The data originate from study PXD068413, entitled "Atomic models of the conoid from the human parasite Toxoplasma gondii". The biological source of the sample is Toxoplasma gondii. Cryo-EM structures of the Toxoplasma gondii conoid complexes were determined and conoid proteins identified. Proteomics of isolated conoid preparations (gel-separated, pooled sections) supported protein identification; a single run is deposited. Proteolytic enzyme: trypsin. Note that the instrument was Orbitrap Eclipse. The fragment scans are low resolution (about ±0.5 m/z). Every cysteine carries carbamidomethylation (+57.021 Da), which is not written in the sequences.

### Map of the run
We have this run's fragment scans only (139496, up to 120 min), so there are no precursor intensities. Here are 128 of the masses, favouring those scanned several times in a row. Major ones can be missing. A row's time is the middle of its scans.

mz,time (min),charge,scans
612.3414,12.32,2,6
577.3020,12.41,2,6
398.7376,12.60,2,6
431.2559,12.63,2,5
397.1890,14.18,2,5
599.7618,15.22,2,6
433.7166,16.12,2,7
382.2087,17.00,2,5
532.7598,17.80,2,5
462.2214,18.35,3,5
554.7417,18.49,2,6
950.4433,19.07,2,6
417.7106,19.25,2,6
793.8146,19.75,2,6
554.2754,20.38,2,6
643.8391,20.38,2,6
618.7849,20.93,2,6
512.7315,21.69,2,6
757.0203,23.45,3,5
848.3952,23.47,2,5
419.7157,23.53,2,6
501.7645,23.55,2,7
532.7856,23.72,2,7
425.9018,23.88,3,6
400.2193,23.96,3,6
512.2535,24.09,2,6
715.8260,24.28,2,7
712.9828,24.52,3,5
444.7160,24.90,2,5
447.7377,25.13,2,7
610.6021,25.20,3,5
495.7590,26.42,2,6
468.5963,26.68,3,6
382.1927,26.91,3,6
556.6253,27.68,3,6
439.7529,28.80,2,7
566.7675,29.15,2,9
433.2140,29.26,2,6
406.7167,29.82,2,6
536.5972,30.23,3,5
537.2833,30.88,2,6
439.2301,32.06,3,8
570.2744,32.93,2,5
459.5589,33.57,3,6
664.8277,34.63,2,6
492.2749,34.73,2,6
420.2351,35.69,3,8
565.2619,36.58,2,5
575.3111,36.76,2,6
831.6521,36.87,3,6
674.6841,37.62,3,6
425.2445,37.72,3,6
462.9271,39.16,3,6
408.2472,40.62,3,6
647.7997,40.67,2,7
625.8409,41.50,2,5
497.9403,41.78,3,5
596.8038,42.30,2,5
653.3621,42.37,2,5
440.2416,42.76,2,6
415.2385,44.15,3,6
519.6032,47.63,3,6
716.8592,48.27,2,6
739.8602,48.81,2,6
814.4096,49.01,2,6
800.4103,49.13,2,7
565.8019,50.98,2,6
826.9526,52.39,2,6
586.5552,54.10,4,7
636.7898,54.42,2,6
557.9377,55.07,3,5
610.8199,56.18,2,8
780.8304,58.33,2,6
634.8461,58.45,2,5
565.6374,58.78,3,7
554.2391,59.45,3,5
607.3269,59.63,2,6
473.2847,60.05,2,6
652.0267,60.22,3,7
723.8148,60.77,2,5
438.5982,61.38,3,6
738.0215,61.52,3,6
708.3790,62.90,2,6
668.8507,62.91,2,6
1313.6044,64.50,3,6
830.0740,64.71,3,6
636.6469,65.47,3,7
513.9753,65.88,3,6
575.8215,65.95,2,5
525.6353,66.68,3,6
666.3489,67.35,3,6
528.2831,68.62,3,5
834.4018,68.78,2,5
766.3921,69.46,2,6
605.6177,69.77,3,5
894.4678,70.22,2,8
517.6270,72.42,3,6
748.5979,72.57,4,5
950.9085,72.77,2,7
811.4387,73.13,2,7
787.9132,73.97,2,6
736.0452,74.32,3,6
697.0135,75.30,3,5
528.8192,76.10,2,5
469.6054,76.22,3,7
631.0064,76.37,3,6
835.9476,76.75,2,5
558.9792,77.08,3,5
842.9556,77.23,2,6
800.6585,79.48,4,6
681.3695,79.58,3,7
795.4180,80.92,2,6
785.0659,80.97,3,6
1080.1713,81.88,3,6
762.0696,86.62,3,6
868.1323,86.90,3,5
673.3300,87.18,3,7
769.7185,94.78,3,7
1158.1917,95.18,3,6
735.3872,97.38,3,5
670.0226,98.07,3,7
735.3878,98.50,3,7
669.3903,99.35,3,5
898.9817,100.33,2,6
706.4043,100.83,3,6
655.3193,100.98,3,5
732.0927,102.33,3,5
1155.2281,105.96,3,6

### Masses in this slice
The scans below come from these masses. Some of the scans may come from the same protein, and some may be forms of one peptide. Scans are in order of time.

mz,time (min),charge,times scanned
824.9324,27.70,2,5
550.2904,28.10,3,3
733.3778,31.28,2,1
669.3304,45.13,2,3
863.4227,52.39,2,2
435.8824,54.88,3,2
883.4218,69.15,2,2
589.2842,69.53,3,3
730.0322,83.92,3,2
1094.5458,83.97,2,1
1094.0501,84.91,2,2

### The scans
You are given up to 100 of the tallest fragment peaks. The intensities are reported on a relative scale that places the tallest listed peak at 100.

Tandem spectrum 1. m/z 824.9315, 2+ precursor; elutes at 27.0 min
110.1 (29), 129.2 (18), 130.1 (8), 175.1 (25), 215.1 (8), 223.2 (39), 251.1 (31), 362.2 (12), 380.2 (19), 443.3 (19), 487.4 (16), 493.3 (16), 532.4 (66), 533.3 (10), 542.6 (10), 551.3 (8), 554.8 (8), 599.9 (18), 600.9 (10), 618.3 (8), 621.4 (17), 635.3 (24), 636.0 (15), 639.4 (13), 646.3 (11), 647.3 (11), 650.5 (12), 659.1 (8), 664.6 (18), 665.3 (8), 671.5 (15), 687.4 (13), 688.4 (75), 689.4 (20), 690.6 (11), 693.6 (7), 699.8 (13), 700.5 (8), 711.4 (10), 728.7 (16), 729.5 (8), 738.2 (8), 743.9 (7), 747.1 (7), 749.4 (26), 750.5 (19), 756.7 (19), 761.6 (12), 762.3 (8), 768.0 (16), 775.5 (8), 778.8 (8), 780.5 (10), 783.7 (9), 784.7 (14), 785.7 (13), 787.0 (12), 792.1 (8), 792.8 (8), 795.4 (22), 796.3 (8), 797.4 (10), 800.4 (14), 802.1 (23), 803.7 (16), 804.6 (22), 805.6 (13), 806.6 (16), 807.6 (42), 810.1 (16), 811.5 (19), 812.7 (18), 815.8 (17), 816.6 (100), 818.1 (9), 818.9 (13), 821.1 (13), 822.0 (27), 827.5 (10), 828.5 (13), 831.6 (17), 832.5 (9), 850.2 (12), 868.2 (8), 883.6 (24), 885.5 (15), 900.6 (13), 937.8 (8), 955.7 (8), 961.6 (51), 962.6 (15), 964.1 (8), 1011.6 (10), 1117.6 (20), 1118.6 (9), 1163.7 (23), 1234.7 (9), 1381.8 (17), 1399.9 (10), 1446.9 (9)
Best candidate: HIELQQPDRPPYR [99%]
Protein: Apical membrane antigen AMA1 (TGME49_255260, S8GKS3)
Interpreted peaks: 175.1 y1; 223.2 a2; 251.1 b2; 362.2 b3-H2O; 380.2 b3; 493.3 b4; 532.4 y4; 533.3 y4+i; 621.4 b5; 635.3 y10(2+); 688.4 y5; 689.4 y5+i; 749.4 b6; 828.5 b7-H2O; 900.6 y7; 961.6 b8; 962.6 b8+i; 1117.6 b9; 1118.6 b9+i

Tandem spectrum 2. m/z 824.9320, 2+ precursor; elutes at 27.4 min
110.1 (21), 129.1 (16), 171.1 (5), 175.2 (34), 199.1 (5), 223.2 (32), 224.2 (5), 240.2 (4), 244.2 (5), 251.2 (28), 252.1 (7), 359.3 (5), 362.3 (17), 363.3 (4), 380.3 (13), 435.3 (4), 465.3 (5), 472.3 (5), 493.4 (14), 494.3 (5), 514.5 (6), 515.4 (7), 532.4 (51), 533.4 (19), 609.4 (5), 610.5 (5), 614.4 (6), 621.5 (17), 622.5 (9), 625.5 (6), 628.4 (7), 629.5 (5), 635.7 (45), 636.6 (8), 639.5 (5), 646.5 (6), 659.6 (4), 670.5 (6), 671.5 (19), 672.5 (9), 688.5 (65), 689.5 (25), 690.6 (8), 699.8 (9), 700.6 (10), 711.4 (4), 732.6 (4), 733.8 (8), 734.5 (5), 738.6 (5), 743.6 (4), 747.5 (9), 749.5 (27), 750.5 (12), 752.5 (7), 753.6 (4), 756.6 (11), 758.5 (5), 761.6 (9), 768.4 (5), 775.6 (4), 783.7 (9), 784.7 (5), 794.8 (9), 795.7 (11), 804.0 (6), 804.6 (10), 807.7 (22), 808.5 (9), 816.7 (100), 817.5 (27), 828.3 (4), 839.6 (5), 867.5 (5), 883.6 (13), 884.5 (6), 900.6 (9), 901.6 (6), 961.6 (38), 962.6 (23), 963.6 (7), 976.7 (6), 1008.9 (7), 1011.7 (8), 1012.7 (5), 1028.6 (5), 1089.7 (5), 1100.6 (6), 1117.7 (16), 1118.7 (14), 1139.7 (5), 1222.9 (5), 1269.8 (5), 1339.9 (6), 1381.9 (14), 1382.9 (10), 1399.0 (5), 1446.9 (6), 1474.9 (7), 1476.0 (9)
Same precursor as scan 1 and at about the same time. Recurring here: scan 1's b6, b8, b9, y1, y4, y5, y7 and y10(2+).
Best candidate: HIELQQPDRPPYR [99%]
Protein: Apical membrane antigen AMA1 (TGME49_255260, S8GKS3)
Interpreted peaks: 175.2 y1; 223.2 a2; 251.2 b2; 362.3 b3-H2O; 380.3 b3; 435.3 y3; 465.3 a4; 493.4 b4; 494.3 b4+i; 515.4 y4-NH3; 532.4 y4; 533.4 y4+i; 621.5 b5; 635.7 y10(2+); 670.5 y5-H2O; 671.5 y5-NH3; 672.5 y5-NH3+i; 688.5 y5; 689.5 y5+i; 699.8 y11(2+); 747.5 y12-H2O(2+); 749.5 b6; 750.5 b6+i; 756.6 y12(2+); 883.6 y7-NH3; 884.5 y7-NH3+i; 900.6 y7; 901.6 y7+i; 961.6 b8; 962.6 b8+i; 1011.7 y8-NH3; 1012.7 y8-NH3+i; 1028.6 y8; 1089.7 a9; 1100.6 b9-NH3; 1117.7 b9; 1118.7 b9+i; 1139.7 y9-NH3; 1269.8 y10; 1381.9 y11-NH3; 1382.9 y11-NH3+i; 1474.9 b12

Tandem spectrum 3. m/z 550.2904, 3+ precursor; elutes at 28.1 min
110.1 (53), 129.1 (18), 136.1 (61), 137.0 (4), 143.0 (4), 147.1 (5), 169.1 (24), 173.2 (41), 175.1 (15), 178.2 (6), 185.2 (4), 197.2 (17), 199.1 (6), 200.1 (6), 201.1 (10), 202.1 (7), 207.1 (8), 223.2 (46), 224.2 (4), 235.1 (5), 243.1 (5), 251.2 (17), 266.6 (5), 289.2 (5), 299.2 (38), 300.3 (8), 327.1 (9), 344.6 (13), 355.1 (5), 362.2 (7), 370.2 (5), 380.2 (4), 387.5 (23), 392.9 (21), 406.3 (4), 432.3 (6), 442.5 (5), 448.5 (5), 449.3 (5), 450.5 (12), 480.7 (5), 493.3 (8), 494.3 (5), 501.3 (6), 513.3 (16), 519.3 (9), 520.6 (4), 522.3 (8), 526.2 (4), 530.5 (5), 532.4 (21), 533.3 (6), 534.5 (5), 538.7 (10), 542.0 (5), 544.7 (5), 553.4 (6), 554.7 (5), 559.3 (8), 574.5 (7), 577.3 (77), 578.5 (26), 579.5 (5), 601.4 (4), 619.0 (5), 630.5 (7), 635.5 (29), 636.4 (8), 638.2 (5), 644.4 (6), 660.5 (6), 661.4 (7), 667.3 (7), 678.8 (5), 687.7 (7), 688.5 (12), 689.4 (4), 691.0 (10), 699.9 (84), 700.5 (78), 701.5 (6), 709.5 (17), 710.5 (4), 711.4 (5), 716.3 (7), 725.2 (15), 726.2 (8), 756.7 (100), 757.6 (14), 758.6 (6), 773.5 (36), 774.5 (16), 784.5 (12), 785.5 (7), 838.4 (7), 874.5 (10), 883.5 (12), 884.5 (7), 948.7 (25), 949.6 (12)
The same neutral mass as scan 2, at another charge. Shared peaks include that scan's b3, b4, y1, y4, y5, y10(2+), y11(2+) and y12(2+).
Best candidate: HIELQQPDRPPYR [99%]
Protein: Apical membrane antigen AMA1 (TGME49_255260, S8GKS3)
Interpreted peaks: 110.1 immonium H; 136.1 immonium Y; 175.1 y1; 223.2 a2; 251.2 b2; 380.2 b3; 493.3 b4; 532.4 y4; 533.3 y4+i; 559.3 b9(2+); 635.5 y10(2+); 688.5 y5; 689.4 y5+i; 691.0 y11-H2O(2+); 699.9 y11(2+); 756.7 y12(2+)

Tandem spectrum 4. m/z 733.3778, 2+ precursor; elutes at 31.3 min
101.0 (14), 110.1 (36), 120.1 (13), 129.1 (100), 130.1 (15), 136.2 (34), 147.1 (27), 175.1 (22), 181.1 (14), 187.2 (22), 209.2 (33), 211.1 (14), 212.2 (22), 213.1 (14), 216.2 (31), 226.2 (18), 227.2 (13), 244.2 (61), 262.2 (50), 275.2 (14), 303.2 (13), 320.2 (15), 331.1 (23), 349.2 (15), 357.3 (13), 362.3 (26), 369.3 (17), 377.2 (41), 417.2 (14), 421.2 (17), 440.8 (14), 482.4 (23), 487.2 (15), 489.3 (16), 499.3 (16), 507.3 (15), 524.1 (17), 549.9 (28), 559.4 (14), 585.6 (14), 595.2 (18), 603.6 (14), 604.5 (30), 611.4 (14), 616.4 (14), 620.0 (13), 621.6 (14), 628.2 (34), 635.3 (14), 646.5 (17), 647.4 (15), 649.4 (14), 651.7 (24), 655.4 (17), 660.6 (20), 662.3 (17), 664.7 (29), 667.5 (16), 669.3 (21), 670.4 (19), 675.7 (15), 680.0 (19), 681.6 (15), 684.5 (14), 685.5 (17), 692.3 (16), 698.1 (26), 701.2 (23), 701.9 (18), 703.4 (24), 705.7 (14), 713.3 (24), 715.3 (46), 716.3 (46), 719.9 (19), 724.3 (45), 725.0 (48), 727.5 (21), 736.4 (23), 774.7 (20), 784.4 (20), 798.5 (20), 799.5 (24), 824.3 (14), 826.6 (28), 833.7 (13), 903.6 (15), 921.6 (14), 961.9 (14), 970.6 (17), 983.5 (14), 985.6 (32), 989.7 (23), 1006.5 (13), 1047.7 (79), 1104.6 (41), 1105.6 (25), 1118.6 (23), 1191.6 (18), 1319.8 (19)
Best candidate: YRYPFVYDSKK [99%]
Protein: Apical membrane antigen AMA1 (TGME49_255260, S8GKS3)
Interpreted peaks: 120.1 immonium F; 129.1 y1-H2O; 147.1 y1; 275.2 y2; 303.2 b2-NH3; 320.2 b2; 362.3 y3; 724.3 precursor-H2O(2+); 727.5 b5; 826.6 b6; 983.5 y8; 989.7 b7; 1104.6 b8; 1105.6 b8+i; 1191.6 b9; 1319.8 b10

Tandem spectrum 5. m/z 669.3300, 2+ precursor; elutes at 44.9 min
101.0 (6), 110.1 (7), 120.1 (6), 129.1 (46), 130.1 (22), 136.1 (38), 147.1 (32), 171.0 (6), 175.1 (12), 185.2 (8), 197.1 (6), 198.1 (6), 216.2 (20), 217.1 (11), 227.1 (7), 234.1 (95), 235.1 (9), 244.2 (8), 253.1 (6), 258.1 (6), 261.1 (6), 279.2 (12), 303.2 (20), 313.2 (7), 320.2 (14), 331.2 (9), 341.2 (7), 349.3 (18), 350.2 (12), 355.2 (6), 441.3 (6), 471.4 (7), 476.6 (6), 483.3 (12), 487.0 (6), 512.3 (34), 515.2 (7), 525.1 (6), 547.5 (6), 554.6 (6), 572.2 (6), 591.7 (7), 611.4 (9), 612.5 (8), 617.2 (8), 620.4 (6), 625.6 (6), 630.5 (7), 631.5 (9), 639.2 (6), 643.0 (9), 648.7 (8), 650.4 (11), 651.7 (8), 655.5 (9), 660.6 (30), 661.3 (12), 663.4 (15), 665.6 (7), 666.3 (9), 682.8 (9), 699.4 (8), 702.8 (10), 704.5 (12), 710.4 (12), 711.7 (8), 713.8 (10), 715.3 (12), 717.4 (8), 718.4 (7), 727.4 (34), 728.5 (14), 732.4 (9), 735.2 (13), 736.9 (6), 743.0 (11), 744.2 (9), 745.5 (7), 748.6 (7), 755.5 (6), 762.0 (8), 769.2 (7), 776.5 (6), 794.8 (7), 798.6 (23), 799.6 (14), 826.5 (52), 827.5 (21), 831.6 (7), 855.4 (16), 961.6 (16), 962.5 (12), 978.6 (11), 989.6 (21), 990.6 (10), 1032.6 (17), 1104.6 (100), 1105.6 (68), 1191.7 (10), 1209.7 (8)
Against scan 4, this peptide measures about 128.10 Da lighter. The peaks in common include scan 4's b2, b5, b6, b7, b8, b9 and y1. Moved by the same mass: scan 4's y3 to 234.1 (y2 here), y8 to 855.4 (y7 here).
Best candidate: YRYPFVYDSK [99%]
Protein: Apical membrane antigen AMA1 (TGME49_255260, S8GKS3)
Interpreted peaks: 120.1 immonium F; 129.1 y1-H2O; 147.1 y1; 216.2 y2-H2O; 234.1 y2; 303.2 b2-NH3; 320.2 b2; 331.2 y3-H2O; 349.3 y3; 483.3 b3; 512.3 y4; 611.4 y5; 660.6 precursor-H2O(2+); 699.4 a5; 710.4 b5-NH3; 727.4 b5; 728.5 b5+i; 826.5 b6; 827.5 b6+i; 855.4 y7; 989.6 b7; 990.6 b7+i; 1104.6 b8; 1105.6 b8+i; 1191.7 b9

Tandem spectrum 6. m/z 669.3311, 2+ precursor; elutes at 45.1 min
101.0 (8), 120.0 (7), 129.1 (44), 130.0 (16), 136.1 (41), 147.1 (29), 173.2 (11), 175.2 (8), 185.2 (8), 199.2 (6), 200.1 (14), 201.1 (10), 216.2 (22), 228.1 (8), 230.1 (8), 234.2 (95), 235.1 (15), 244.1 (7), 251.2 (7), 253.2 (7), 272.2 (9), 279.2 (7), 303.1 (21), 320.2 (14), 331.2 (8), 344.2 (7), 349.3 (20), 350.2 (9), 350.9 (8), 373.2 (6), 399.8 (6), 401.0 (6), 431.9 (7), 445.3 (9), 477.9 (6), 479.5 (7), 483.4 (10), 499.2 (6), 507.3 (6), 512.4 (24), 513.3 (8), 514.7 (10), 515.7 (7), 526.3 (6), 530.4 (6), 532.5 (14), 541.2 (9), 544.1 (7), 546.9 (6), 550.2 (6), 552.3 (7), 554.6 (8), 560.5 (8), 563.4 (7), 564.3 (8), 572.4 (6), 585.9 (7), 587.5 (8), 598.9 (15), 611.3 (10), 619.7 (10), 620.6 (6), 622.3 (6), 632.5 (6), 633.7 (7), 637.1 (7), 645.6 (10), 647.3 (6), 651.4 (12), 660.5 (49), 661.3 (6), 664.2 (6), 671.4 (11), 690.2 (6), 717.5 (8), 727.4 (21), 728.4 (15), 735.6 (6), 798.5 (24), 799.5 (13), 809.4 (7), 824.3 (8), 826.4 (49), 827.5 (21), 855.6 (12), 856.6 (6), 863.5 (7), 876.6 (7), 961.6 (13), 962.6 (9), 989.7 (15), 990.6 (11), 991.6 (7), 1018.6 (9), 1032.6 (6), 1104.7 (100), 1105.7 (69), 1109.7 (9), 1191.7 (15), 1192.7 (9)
The same precursor as scan 5 and at about the same time. Shared peaks include scan 5's b8, b9, y1, y2, y3, y4, y5 and y7.
Best candidate: YRYPFVYDSK [99%]
Protein: Apical membrane antigen AMA1 (TGME49_255260, S8GKS3)
Interpreted peaks: 129.1 y1-H2O; 147.1 y1; 216.2 y2-H2O; 234.2 y2; 303.1 b2-NH3; 320.2 b2; 331.2 y3-H2O; 349.3 y3; 483.4 b3; 512.4 y4; 513.3 y4+i; 552.3 a4; 563.4 b4-NH3; 611.3 y5; 660.5 precursor-H2O(2+); 727.4 b5; 798.5 a6; 809.4 b6-NH3; 826.4 b6; 827.5 b6+i; 855.6 y7; 856.6 y7+i; 961.6 a7; 989.7 b7; 990.6 b7+i; 1018.6 y8; 1104.7 b8; 1105.7 b8+i; 1191.7 b9; 1192.7 b9+i

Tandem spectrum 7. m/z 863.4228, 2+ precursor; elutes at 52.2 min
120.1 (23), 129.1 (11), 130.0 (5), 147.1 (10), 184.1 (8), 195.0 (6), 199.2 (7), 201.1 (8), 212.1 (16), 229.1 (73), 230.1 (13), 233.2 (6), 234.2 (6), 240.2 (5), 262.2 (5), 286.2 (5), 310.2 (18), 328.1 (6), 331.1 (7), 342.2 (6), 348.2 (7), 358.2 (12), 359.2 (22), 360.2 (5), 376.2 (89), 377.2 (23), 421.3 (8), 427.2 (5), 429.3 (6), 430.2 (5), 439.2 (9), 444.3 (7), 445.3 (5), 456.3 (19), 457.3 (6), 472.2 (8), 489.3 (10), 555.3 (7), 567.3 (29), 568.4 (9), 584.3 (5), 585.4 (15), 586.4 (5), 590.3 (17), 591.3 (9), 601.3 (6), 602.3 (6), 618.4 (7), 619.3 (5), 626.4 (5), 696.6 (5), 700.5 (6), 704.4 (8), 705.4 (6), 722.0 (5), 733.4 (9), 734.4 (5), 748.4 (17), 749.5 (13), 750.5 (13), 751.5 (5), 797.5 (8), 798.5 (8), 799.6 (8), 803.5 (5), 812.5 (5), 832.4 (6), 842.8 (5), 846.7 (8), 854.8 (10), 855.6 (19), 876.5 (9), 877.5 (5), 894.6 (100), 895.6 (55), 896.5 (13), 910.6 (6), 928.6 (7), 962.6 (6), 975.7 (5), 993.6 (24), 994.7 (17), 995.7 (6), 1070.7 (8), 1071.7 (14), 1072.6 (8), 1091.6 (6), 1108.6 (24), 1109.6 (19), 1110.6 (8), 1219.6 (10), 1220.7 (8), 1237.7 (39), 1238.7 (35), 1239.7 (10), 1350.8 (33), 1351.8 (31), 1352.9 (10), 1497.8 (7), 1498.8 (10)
Best candidate: NNFLEDVPTEKEYK [99%]
Protein: Apical membrane antigen AMA1 (TGME49_255260, S8GKS3)
Interpreted peaks: 120.1 immonium F; 129.1 y1-H2O; 147.1 y1; 201.1 a2; 212.1 b2-NH3; 229.1 b2; 310.2 y2; 348.2 a3; 358.2 b3-H2O; 359.2 b3-NH3; 360.2 b3-NH3+i; 376.2 b3; 377.2 b3+i; 421.3 y3-H2O; 439.2 y3; 472.2 b4-NH3; 489.3 b4; 567.3 y4; 568.4 y4+i; 590.3 a5; 601.3 b5-NH3; 618.4 b5; 696.6 y5; 733.4 b6; 734.4 b6+i; 797.5 y6; 832.4 b7; 854.8 precursor-H2O(2+); 876.5 y7-H2O; 894.6 y7; 895.6 y7+i; 975.7 y8-H2O; 993.6 y8; 994.7 y8+i; 1091.6 y9-NH3; 1108.6 y9; 1109.6 y9+i; 1219.6 y10-H2O; 1237.7 y10; 1238.7 y10+i; 1350.8 y11; 1351.8 y11+i; 1497.8 y12

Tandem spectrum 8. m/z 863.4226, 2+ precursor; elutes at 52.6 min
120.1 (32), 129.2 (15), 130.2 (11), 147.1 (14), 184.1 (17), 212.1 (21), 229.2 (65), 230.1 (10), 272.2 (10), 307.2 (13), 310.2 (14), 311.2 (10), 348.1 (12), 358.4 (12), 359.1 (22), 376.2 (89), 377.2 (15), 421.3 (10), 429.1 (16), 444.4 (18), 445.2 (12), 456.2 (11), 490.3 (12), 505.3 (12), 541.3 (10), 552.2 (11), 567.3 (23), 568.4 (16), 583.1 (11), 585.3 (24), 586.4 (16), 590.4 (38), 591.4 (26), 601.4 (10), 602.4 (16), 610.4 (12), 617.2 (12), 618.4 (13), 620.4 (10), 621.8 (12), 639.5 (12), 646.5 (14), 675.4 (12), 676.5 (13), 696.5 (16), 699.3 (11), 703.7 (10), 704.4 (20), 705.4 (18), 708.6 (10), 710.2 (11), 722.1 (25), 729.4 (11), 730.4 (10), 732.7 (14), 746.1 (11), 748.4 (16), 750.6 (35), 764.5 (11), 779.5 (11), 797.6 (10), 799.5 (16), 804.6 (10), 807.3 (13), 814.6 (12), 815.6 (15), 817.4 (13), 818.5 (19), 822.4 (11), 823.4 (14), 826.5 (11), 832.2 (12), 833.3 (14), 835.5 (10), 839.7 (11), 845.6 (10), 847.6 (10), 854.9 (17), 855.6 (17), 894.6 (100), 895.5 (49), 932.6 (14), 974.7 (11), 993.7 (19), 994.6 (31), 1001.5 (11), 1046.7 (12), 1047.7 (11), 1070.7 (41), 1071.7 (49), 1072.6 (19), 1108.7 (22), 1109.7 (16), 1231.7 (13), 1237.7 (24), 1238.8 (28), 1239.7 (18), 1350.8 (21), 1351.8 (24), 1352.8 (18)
The same precursor as scan 7 and at about the same time. The peaks in common include scan 7's y2, y4, y5, y7, y8, y9, y10 and y11.
Best candidate: NNFLEDVPTEKEYK [99%]
Protein: Apical membrane antigen AMA1 (TGME49_255260, S8GKS3)
Interpreted peaks: 120.1 immonium F; 129.2 y1-H2O; 147.1 y1; 229.2 b2; 310.2 y2; 358.4 b3-H2O; 376.2 b3; 377.2 b3+i; 567.3 y4; 590.4 a5; 601.4 b5-NH3; 618.4 b5; 696.5 y5; 779.5 y6-H2O; 797.6 y6 or y13-H2O(2+); 894.6 y7; 895.5 y7+i; 993.7 y8; 1108.7 y9; 1109.7 y9+i; 1237.7 y10; 1350.8 y11

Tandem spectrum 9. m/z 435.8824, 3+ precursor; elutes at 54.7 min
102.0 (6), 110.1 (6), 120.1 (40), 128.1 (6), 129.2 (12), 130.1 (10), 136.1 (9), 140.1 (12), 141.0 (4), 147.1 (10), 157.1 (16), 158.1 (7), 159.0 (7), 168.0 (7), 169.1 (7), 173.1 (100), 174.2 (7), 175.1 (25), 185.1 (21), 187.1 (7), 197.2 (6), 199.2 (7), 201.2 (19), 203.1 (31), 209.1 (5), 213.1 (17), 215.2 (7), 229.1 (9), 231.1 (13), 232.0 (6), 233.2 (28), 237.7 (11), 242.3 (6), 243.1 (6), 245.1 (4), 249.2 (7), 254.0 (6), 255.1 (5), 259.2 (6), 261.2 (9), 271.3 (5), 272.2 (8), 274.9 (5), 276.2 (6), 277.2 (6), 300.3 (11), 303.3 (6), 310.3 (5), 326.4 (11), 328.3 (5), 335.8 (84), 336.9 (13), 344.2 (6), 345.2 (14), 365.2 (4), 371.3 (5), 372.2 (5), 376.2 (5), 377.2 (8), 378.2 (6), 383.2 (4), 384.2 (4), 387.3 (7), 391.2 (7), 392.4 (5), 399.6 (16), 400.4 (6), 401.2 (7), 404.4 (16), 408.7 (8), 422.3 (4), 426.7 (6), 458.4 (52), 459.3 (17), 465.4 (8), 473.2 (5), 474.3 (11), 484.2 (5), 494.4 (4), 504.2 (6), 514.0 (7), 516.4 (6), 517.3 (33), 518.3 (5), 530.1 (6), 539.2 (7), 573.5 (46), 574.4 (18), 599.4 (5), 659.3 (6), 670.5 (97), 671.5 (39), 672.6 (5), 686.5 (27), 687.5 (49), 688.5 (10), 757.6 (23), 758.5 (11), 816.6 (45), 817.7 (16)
Compared with scan 8, the neutral mass is about 420.21 Da lighter. The peaks in common include scan 8's b2, b3 and y1. Moved by the same mass: scan 8's y5 to 276.2 (y2 here), y7 to 474.3 (y4 here), y8 to 573.5 (y5 here).
Best candidate: NNFLEDVPTEK [99%]
Protein: Apical membrane antigen AMA1 (TGME49_255260, S8GKS3)
Interpreted peaks: 120.1 immonium F; 129.2 y1-H2O; 147.1 y1; 201.2 a2; 229.1 b2; 237.7 y4(2+); 276.2 y2; 376.2 b3; 377.2 y3; 474.3 y4; 573.5 y5; 574.4 y5+i

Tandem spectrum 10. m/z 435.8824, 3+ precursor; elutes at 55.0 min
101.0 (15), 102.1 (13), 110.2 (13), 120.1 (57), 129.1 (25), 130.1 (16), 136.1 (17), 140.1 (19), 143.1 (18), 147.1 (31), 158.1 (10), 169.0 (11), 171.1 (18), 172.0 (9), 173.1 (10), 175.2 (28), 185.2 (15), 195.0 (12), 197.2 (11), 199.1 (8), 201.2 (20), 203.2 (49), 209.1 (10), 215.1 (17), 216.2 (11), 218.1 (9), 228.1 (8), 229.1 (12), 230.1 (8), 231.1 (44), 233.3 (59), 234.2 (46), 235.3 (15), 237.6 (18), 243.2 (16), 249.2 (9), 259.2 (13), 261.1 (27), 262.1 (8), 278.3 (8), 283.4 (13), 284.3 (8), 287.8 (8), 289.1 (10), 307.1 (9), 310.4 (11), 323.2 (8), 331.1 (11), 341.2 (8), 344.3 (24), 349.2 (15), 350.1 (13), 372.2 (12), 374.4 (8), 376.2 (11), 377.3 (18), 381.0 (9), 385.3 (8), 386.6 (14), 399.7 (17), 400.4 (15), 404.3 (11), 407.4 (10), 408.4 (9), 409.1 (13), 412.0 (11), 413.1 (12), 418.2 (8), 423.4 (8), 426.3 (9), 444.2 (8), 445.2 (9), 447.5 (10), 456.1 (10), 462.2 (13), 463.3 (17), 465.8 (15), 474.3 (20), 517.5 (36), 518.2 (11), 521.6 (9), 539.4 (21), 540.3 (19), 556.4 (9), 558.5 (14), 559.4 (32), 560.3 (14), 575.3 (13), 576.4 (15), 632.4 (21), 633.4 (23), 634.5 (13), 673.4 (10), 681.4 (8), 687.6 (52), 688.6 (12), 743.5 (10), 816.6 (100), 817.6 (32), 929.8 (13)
The same precursor as scan 9 and at about the same time. The peaks in common include that scan's b2, b3, y1, y3 and y4.
Best candidate: NNFLEDVPTEK [99%]
Protein: Apical membrane antigen AMA1 (TGME49_255260, S8GKS3)
Interpreted peaks: 120.1 immonium F; 147.1 y1; 201.2 a2; 229.1 b2; 376.2 b3; 377.3 y3; 474.3 y4; 539.4 y9(2+)

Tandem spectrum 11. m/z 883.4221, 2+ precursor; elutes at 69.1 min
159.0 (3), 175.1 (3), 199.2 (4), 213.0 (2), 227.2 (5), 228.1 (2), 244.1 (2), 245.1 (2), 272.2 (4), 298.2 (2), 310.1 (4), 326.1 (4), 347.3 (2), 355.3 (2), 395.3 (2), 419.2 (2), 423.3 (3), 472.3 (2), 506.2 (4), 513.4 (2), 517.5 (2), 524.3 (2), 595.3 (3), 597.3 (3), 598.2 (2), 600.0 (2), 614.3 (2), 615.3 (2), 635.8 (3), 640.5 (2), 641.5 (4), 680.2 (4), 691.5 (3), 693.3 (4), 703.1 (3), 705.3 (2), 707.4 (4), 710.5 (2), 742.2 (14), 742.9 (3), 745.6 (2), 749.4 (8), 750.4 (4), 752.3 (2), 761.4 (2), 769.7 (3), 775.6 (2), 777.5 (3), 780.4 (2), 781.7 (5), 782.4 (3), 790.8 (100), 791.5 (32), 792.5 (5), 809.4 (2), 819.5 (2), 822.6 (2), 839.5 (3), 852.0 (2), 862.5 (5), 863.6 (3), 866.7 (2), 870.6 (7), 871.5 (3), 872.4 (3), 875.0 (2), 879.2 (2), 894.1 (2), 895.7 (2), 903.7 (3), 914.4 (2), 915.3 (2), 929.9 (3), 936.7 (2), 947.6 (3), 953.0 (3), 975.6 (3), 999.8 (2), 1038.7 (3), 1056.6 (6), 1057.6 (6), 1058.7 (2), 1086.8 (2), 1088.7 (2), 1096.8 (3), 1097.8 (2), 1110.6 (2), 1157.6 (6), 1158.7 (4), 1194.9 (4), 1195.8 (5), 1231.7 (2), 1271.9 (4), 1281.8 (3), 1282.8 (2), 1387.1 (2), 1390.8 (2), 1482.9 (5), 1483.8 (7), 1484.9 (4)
Best candidate: GEPPDLTWYCFKPR [99%]
Protein: Apical membrane antigen AMA1 (TGME49_255260, S8GKS3)
Interpreted peaks: 272.2 y2; 707.4 y5; 710.5 b7; 742.2 y11(2+); 790.8 y12(2+); 870.6 y6; 871.5 y6+i; 1056.6 y7; 1157.6 y8; 1158.7 y8+i; 1482.9 y11

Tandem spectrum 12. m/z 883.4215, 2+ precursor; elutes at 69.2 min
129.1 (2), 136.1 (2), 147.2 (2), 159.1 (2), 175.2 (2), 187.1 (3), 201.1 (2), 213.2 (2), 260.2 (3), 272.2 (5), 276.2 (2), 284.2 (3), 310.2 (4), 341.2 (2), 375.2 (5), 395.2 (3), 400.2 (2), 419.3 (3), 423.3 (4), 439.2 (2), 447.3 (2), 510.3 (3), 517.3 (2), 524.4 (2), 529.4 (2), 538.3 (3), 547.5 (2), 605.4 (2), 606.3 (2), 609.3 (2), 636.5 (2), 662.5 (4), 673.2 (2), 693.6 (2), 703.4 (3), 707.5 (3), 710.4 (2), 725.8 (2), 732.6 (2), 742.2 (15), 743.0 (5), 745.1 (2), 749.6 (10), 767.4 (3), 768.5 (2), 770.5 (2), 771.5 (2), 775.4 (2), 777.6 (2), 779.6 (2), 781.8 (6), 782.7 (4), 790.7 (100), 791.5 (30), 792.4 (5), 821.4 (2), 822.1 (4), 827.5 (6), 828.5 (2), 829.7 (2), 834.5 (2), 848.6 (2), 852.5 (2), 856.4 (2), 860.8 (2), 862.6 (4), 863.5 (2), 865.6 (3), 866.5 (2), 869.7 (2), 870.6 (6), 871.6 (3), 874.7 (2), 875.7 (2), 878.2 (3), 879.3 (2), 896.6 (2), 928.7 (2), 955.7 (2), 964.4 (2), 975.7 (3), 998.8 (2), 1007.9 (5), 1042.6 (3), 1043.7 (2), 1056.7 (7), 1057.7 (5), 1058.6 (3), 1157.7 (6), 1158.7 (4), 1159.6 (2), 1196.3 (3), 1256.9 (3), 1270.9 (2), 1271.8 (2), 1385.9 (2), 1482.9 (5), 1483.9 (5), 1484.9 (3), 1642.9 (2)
Same precursor as scan 11 and at about the same time. Recurring here: that scan's y2, y5, y6, y7, y8, y11, y11(2+) and y12(2+).
Best candidate: GEPPDLTWYCFKPR [99%]
Protein: Apical membrane antigen AMA1 (TGME49_255260, S8GKS3)
Interpreted peaks: 175.2 y1; 187.1 b2; 272.2 y2; 284.2 b3; 547.5 y4; 609.3 b6; 707.5 y5; 710.4 b7; 742.2 y11(2+); 790.7 y12(2+); 870.6 y6; 871.6 y6+i; 896.6 b8; 1056.7 y7; 1057.7 y7+i; 1157.7 y8; 1158.7 y8+i; 1270.9 y9; 1271.8 y9+i; 1482.9 y11; 1483.9 y11+i

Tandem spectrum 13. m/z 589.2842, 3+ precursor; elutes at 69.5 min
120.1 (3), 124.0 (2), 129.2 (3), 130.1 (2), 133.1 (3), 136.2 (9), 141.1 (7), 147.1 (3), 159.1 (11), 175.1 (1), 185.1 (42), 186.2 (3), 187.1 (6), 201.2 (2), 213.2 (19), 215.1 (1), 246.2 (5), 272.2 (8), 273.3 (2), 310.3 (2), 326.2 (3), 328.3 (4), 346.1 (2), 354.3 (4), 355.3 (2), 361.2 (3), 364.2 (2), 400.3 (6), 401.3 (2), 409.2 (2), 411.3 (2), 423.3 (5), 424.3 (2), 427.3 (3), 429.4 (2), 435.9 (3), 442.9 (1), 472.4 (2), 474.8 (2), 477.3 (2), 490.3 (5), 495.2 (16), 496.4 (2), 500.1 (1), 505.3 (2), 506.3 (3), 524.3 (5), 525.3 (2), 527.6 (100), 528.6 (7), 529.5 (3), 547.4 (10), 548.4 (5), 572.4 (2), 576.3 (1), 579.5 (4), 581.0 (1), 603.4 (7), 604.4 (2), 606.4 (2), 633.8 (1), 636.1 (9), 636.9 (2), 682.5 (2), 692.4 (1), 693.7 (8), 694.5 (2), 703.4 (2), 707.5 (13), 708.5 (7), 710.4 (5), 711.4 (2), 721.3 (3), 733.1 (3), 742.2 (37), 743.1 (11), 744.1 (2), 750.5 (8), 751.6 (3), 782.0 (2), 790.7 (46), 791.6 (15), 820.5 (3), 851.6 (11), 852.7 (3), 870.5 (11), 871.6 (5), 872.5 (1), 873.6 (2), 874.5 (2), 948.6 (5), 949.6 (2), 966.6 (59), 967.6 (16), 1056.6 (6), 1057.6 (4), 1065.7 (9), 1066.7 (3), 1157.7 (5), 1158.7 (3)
Same neutral mass as scan 11, at another charge and at about the same time. Shared peaks include that scan's b7, y2, y5, y6, y7, y8, y11(2+) and y12(2+).
Best candidate: GEPPDLTWYCFKPR [99%]
Protein: Apical membrane antigen AMA1 (TGME49_255260, S8GKS3)
Interpreted peaks: 120.1 immonium F; 136.2 immonium Y; 159.1 immonium W; 187.1 b2; 272.2 y2; 400.3 y3; 401.3 y3+i; 495.2 y11(3+); 527.6 y12(3+); 547.4 y4; 548.4 y4+i; 579.5 y8(2+); 636.1 y9(2+); 693.7 y10(2+); 707.5 y5; 708.5 y5+i; 710.4 b7; 711.4 b7+i; 742.2 y11(2+); 790.7 y12(2+); 870.5 y6; 871.6 y6+i; 1056.6 y7; 1057.6 y7+i; 1157.7 y8; 1158.7 y8+i

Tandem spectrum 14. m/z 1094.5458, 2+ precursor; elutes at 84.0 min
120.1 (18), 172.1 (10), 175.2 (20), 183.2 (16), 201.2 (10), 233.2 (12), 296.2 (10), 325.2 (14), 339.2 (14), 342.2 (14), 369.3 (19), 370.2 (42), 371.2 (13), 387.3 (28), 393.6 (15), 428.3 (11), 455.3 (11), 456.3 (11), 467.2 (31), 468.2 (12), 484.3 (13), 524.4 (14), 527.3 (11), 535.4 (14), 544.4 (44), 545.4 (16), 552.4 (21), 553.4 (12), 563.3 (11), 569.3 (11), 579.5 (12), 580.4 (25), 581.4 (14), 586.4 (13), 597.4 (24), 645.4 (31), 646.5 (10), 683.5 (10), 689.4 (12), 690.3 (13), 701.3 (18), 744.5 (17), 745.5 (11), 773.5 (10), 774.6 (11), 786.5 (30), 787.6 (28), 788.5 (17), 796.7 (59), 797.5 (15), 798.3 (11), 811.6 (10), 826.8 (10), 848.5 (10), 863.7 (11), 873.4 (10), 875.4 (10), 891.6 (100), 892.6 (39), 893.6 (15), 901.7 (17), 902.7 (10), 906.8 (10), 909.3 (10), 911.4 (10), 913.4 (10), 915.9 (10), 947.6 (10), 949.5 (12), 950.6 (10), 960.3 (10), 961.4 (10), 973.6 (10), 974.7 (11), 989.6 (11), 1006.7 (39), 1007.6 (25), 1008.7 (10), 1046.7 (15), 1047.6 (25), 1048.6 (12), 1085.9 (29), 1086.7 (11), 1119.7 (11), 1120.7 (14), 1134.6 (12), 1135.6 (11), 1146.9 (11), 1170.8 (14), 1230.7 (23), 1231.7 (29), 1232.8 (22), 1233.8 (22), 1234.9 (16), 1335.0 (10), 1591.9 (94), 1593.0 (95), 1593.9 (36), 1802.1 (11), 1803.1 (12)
Best candidate: QSGNPLPGGFNLN(+0.98)FVTPSGQR [95%]
Protein: Apical membrane antigen AMA1 (TGME49_255260, S8GKS3)
Interpreted peaks: 120.1 immonium F; 175.2 y1; 342.2 y3-H2O; 369.3 b4-H2O; 370.2 b4-NH3; 371.2 b4-NH3+i; 387.3 b4; 467.2 b5-NH3; 468.2 b5-NH3+i; 484.3 b5; 544.4 y5; 545.4 y5+i; 569.3 a6; 579.5 b6-H2O; 580.4 b6-NH3; 597.4 b6; 645.4 y6; 646.5 y6+i; 744.5 y7; 745.5 y7+i; 796.7 y15(2+); 891.6 y8; 892.6 y8+i; 901.7 y17(2+); 989.6 y9-NH3; 1006.7 y9; 1007.6 y9+i; 1085.9 precursor-H2O(2+); 1119.7 y10; 1591.9 y15; 1593.0 y15+i; 1802.1 y17; 1803.1 y17+i

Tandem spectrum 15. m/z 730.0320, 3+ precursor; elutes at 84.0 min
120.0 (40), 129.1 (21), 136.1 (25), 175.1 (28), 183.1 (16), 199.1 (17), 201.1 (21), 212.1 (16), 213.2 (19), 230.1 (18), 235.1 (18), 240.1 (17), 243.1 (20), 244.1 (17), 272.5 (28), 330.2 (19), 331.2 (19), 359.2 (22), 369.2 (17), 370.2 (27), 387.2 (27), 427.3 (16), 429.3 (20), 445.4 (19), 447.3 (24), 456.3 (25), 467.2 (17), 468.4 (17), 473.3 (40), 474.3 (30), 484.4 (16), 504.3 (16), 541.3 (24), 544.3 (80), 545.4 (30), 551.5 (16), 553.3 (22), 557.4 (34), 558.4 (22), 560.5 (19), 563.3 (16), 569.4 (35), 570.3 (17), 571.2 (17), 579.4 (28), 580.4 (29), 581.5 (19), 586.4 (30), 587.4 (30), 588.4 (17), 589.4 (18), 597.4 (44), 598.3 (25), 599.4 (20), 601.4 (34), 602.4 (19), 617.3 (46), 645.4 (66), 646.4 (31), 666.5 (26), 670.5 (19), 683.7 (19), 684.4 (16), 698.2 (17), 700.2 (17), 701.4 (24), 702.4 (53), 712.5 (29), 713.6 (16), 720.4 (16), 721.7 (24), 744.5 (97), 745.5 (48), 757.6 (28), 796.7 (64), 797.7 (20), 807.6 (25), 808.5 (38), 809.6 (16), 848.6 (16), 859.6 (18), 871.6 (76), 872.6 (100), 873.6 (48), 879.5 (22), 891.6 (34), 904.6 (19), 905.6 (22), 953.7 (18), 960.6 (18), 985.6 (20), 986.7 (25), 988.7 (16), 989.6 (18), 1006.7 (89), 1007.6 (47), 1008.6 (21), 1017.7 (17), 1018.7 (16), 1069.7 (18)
The same neutral mass as scan 14, in a different charge state and at about the same time. The peaks in common include scan 14's b6, y1, y5, y6, y7, y8, y9 and y15(2+).
Best candidate: QSGNPLPGGFNLN(+0.98)FVTPSGQR [95%]
Protein: Apical membrane antigen AMA1 (TGME49_255260, S8GKS3)
Interpreted peaks: 120.0 immonium F; 175.1 y1; 369.2 b4-H2O; 370.2 b4-NH3; 387.2 b4; 429.3 y4-H2O; 447.3 y4; 484.4 b5; 544.3 y5; 545.4 y5+i; 560.5 y10(2+); 579.4 b6-H2O; 580.4 b6-NH3; 597.4 b6; 617.3 y11(2+); 645.4 y6; 646.4 y6+i; 666.5 a7; 744.5 y7; 745.5 y7+i; 796.7 y15(2+); 808.5 b9; 809.6 b9+i; 871.6 b17(2+); 891.6 y8; 989.6 y9-NH3; 1006.7 y9

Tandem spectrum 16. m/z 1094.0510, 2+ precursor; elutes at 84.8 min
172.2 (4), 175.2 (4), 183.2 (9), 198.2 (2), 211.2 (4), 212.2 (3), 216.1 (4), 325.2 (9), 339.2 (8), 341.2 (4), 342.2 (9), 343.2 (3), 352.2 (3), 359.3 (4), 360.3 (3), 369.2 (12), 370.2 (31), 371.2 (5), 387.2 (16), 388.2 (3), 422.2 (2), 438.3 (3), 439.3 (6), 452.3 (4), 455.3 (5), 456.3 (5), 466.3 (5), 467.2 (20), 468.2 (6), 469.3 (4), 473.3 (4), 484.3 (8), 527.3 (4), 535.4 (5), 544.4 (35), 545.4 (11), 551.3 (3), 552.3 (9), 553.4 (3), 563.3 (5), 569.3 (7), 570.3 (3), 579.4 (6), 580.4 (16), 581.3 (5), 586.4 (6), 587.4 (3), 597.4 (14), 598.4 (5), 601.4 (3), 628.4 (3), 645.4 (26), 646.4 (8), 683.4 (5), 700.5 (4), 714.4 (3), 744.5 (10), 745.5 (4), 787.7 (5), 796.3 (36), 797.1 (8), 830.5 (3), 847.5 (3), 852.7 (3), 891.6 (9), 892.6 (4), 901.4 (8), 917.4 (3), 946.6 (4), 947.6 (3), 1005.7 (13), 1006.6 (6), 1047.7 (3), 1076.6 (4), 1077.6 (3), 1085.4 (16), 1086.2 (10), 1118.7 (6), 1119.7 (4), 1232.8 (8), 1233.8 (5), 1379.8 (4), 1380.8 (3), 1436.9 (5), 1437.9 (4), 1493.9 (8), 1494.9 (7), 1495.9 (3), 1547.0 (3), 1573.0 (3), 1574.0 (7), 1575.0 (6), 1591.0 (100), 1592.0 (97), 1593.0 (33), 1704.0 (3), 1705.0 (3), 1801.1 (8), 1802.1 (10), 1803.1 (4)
Relative to scan 15, this peptide measures about 0.99 Da lighter. Recurring here: that scan's b5, b6, y1, y5, y6, y7, y8 and y15(2+).
Best candidate: QSGNPLPGGFNLNFVTPSGQR [99%]
Protein: Apical membrane antigen AMA1 (TGME49_255260, S8GKS3)
Interpreted peaks: 175.2 y1; 198.2 b2-H2O; 216.1 b2; 342.2 y3-H2O; 359.3 a4; 360.3 y3; 369.2 b4-H2O; 370.2 b4-NH3; 371.2 b4-NH3+i; 387.2 b4; 388.2 b4+i; 456.3 a5; 466.3 b5-H2O; 467.2 b5-NH3; 468.2 b5-NH3+i; 484.3 b5; 527.3 y5-NH3; 544.4 y5; 545.4 y5+i; 569.3 a6; 579.4 b6-H2O; 580.4 b6-NH3; 581.3 b6-NH3+i; 597.4 b6; 598.4 b6+i; 628.4 y6-NH3; 645.4 y6; 646.4 y6+i; 744.5 y7; 745.5 y7+i; 796.3 y15(2+); 852.7 y16(2+); 891.6 y8; 892.6 y8+i; 1005.7 y9; 1006.6 y9+i; 1085.4 precursor-H2O(2+); 1118.7 y10; 1119.7 y10+i; 1232.8 y11; 1233.8 y11+i; 1379.8 y12; 1380.8 y12+i; 1436.9 y13; 1437.9 y13+i; 1493.9 y14; 1494.9 y14+i; 1573.0 y15-H2O; 1591.0 y15; 1592.0 y15+i; 1704.0 y16; 1705.0 y16+i; 1801.1 y17; 1802.1 y17+i

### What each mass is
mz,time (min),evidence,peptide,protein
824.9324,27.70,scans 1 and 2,HIELQQPDRPPYR,Apical membrane antigen AMA1 (S8GKS3)
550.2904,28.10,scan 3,HIELQQPDRPPYR,Apical membrane antigen AMA1 (S8GKS3)
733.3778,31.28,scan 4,YRYPFVYDSKK,Apical membrane antigen AMA1 (S8GKS3)
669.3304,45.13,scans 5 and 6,YRYPFVYDSK,Apical membrane antigen AMA1 (S8GKS3)
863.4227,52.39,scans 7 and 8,NNFLEDVPTEKEYK,Apical membrane antigen AMA1 (S8GKS3)
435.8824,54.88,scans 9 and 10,NNFLEDVPTEK,Apical membrane antigen AMA1 (S8GKS3)
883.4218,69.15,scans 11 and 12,GEPPDLTWYCFKPR,Apical membrane antigen AMA1 (S8GKS3)
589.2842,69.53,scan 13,GEPPDLTWYCFKPR,Apical membrane antigen AMA1 (S8GKS3)
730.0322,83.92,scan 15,QSGNPLPGGFNLN(+0.98)FVTPSGQR,Apical membrane antigen AMA1 (S8GKS3)
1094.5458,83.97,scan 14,QSGNPLPGGFNLN(+0.98)FVTPSGQR,Apical membrane antigen AMA1 (S8GKS3)
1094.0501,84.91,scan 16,QSGNPLPGGFNLNFVTPSGQR,Apical membrane antigen AMA1 (S8GKS3)

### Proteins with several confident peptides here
- Scans 1, 2, 3, 4, 5, 6, 7, 8, 9, 10, 11, 12, 13, 14, 15 and 16: 7 peptides of Apical membrane antigen AMA1 (TGME49_255260, S8GKS3). These scans cover residues 123-170, 213-223 and 246-259 of its 569 residues.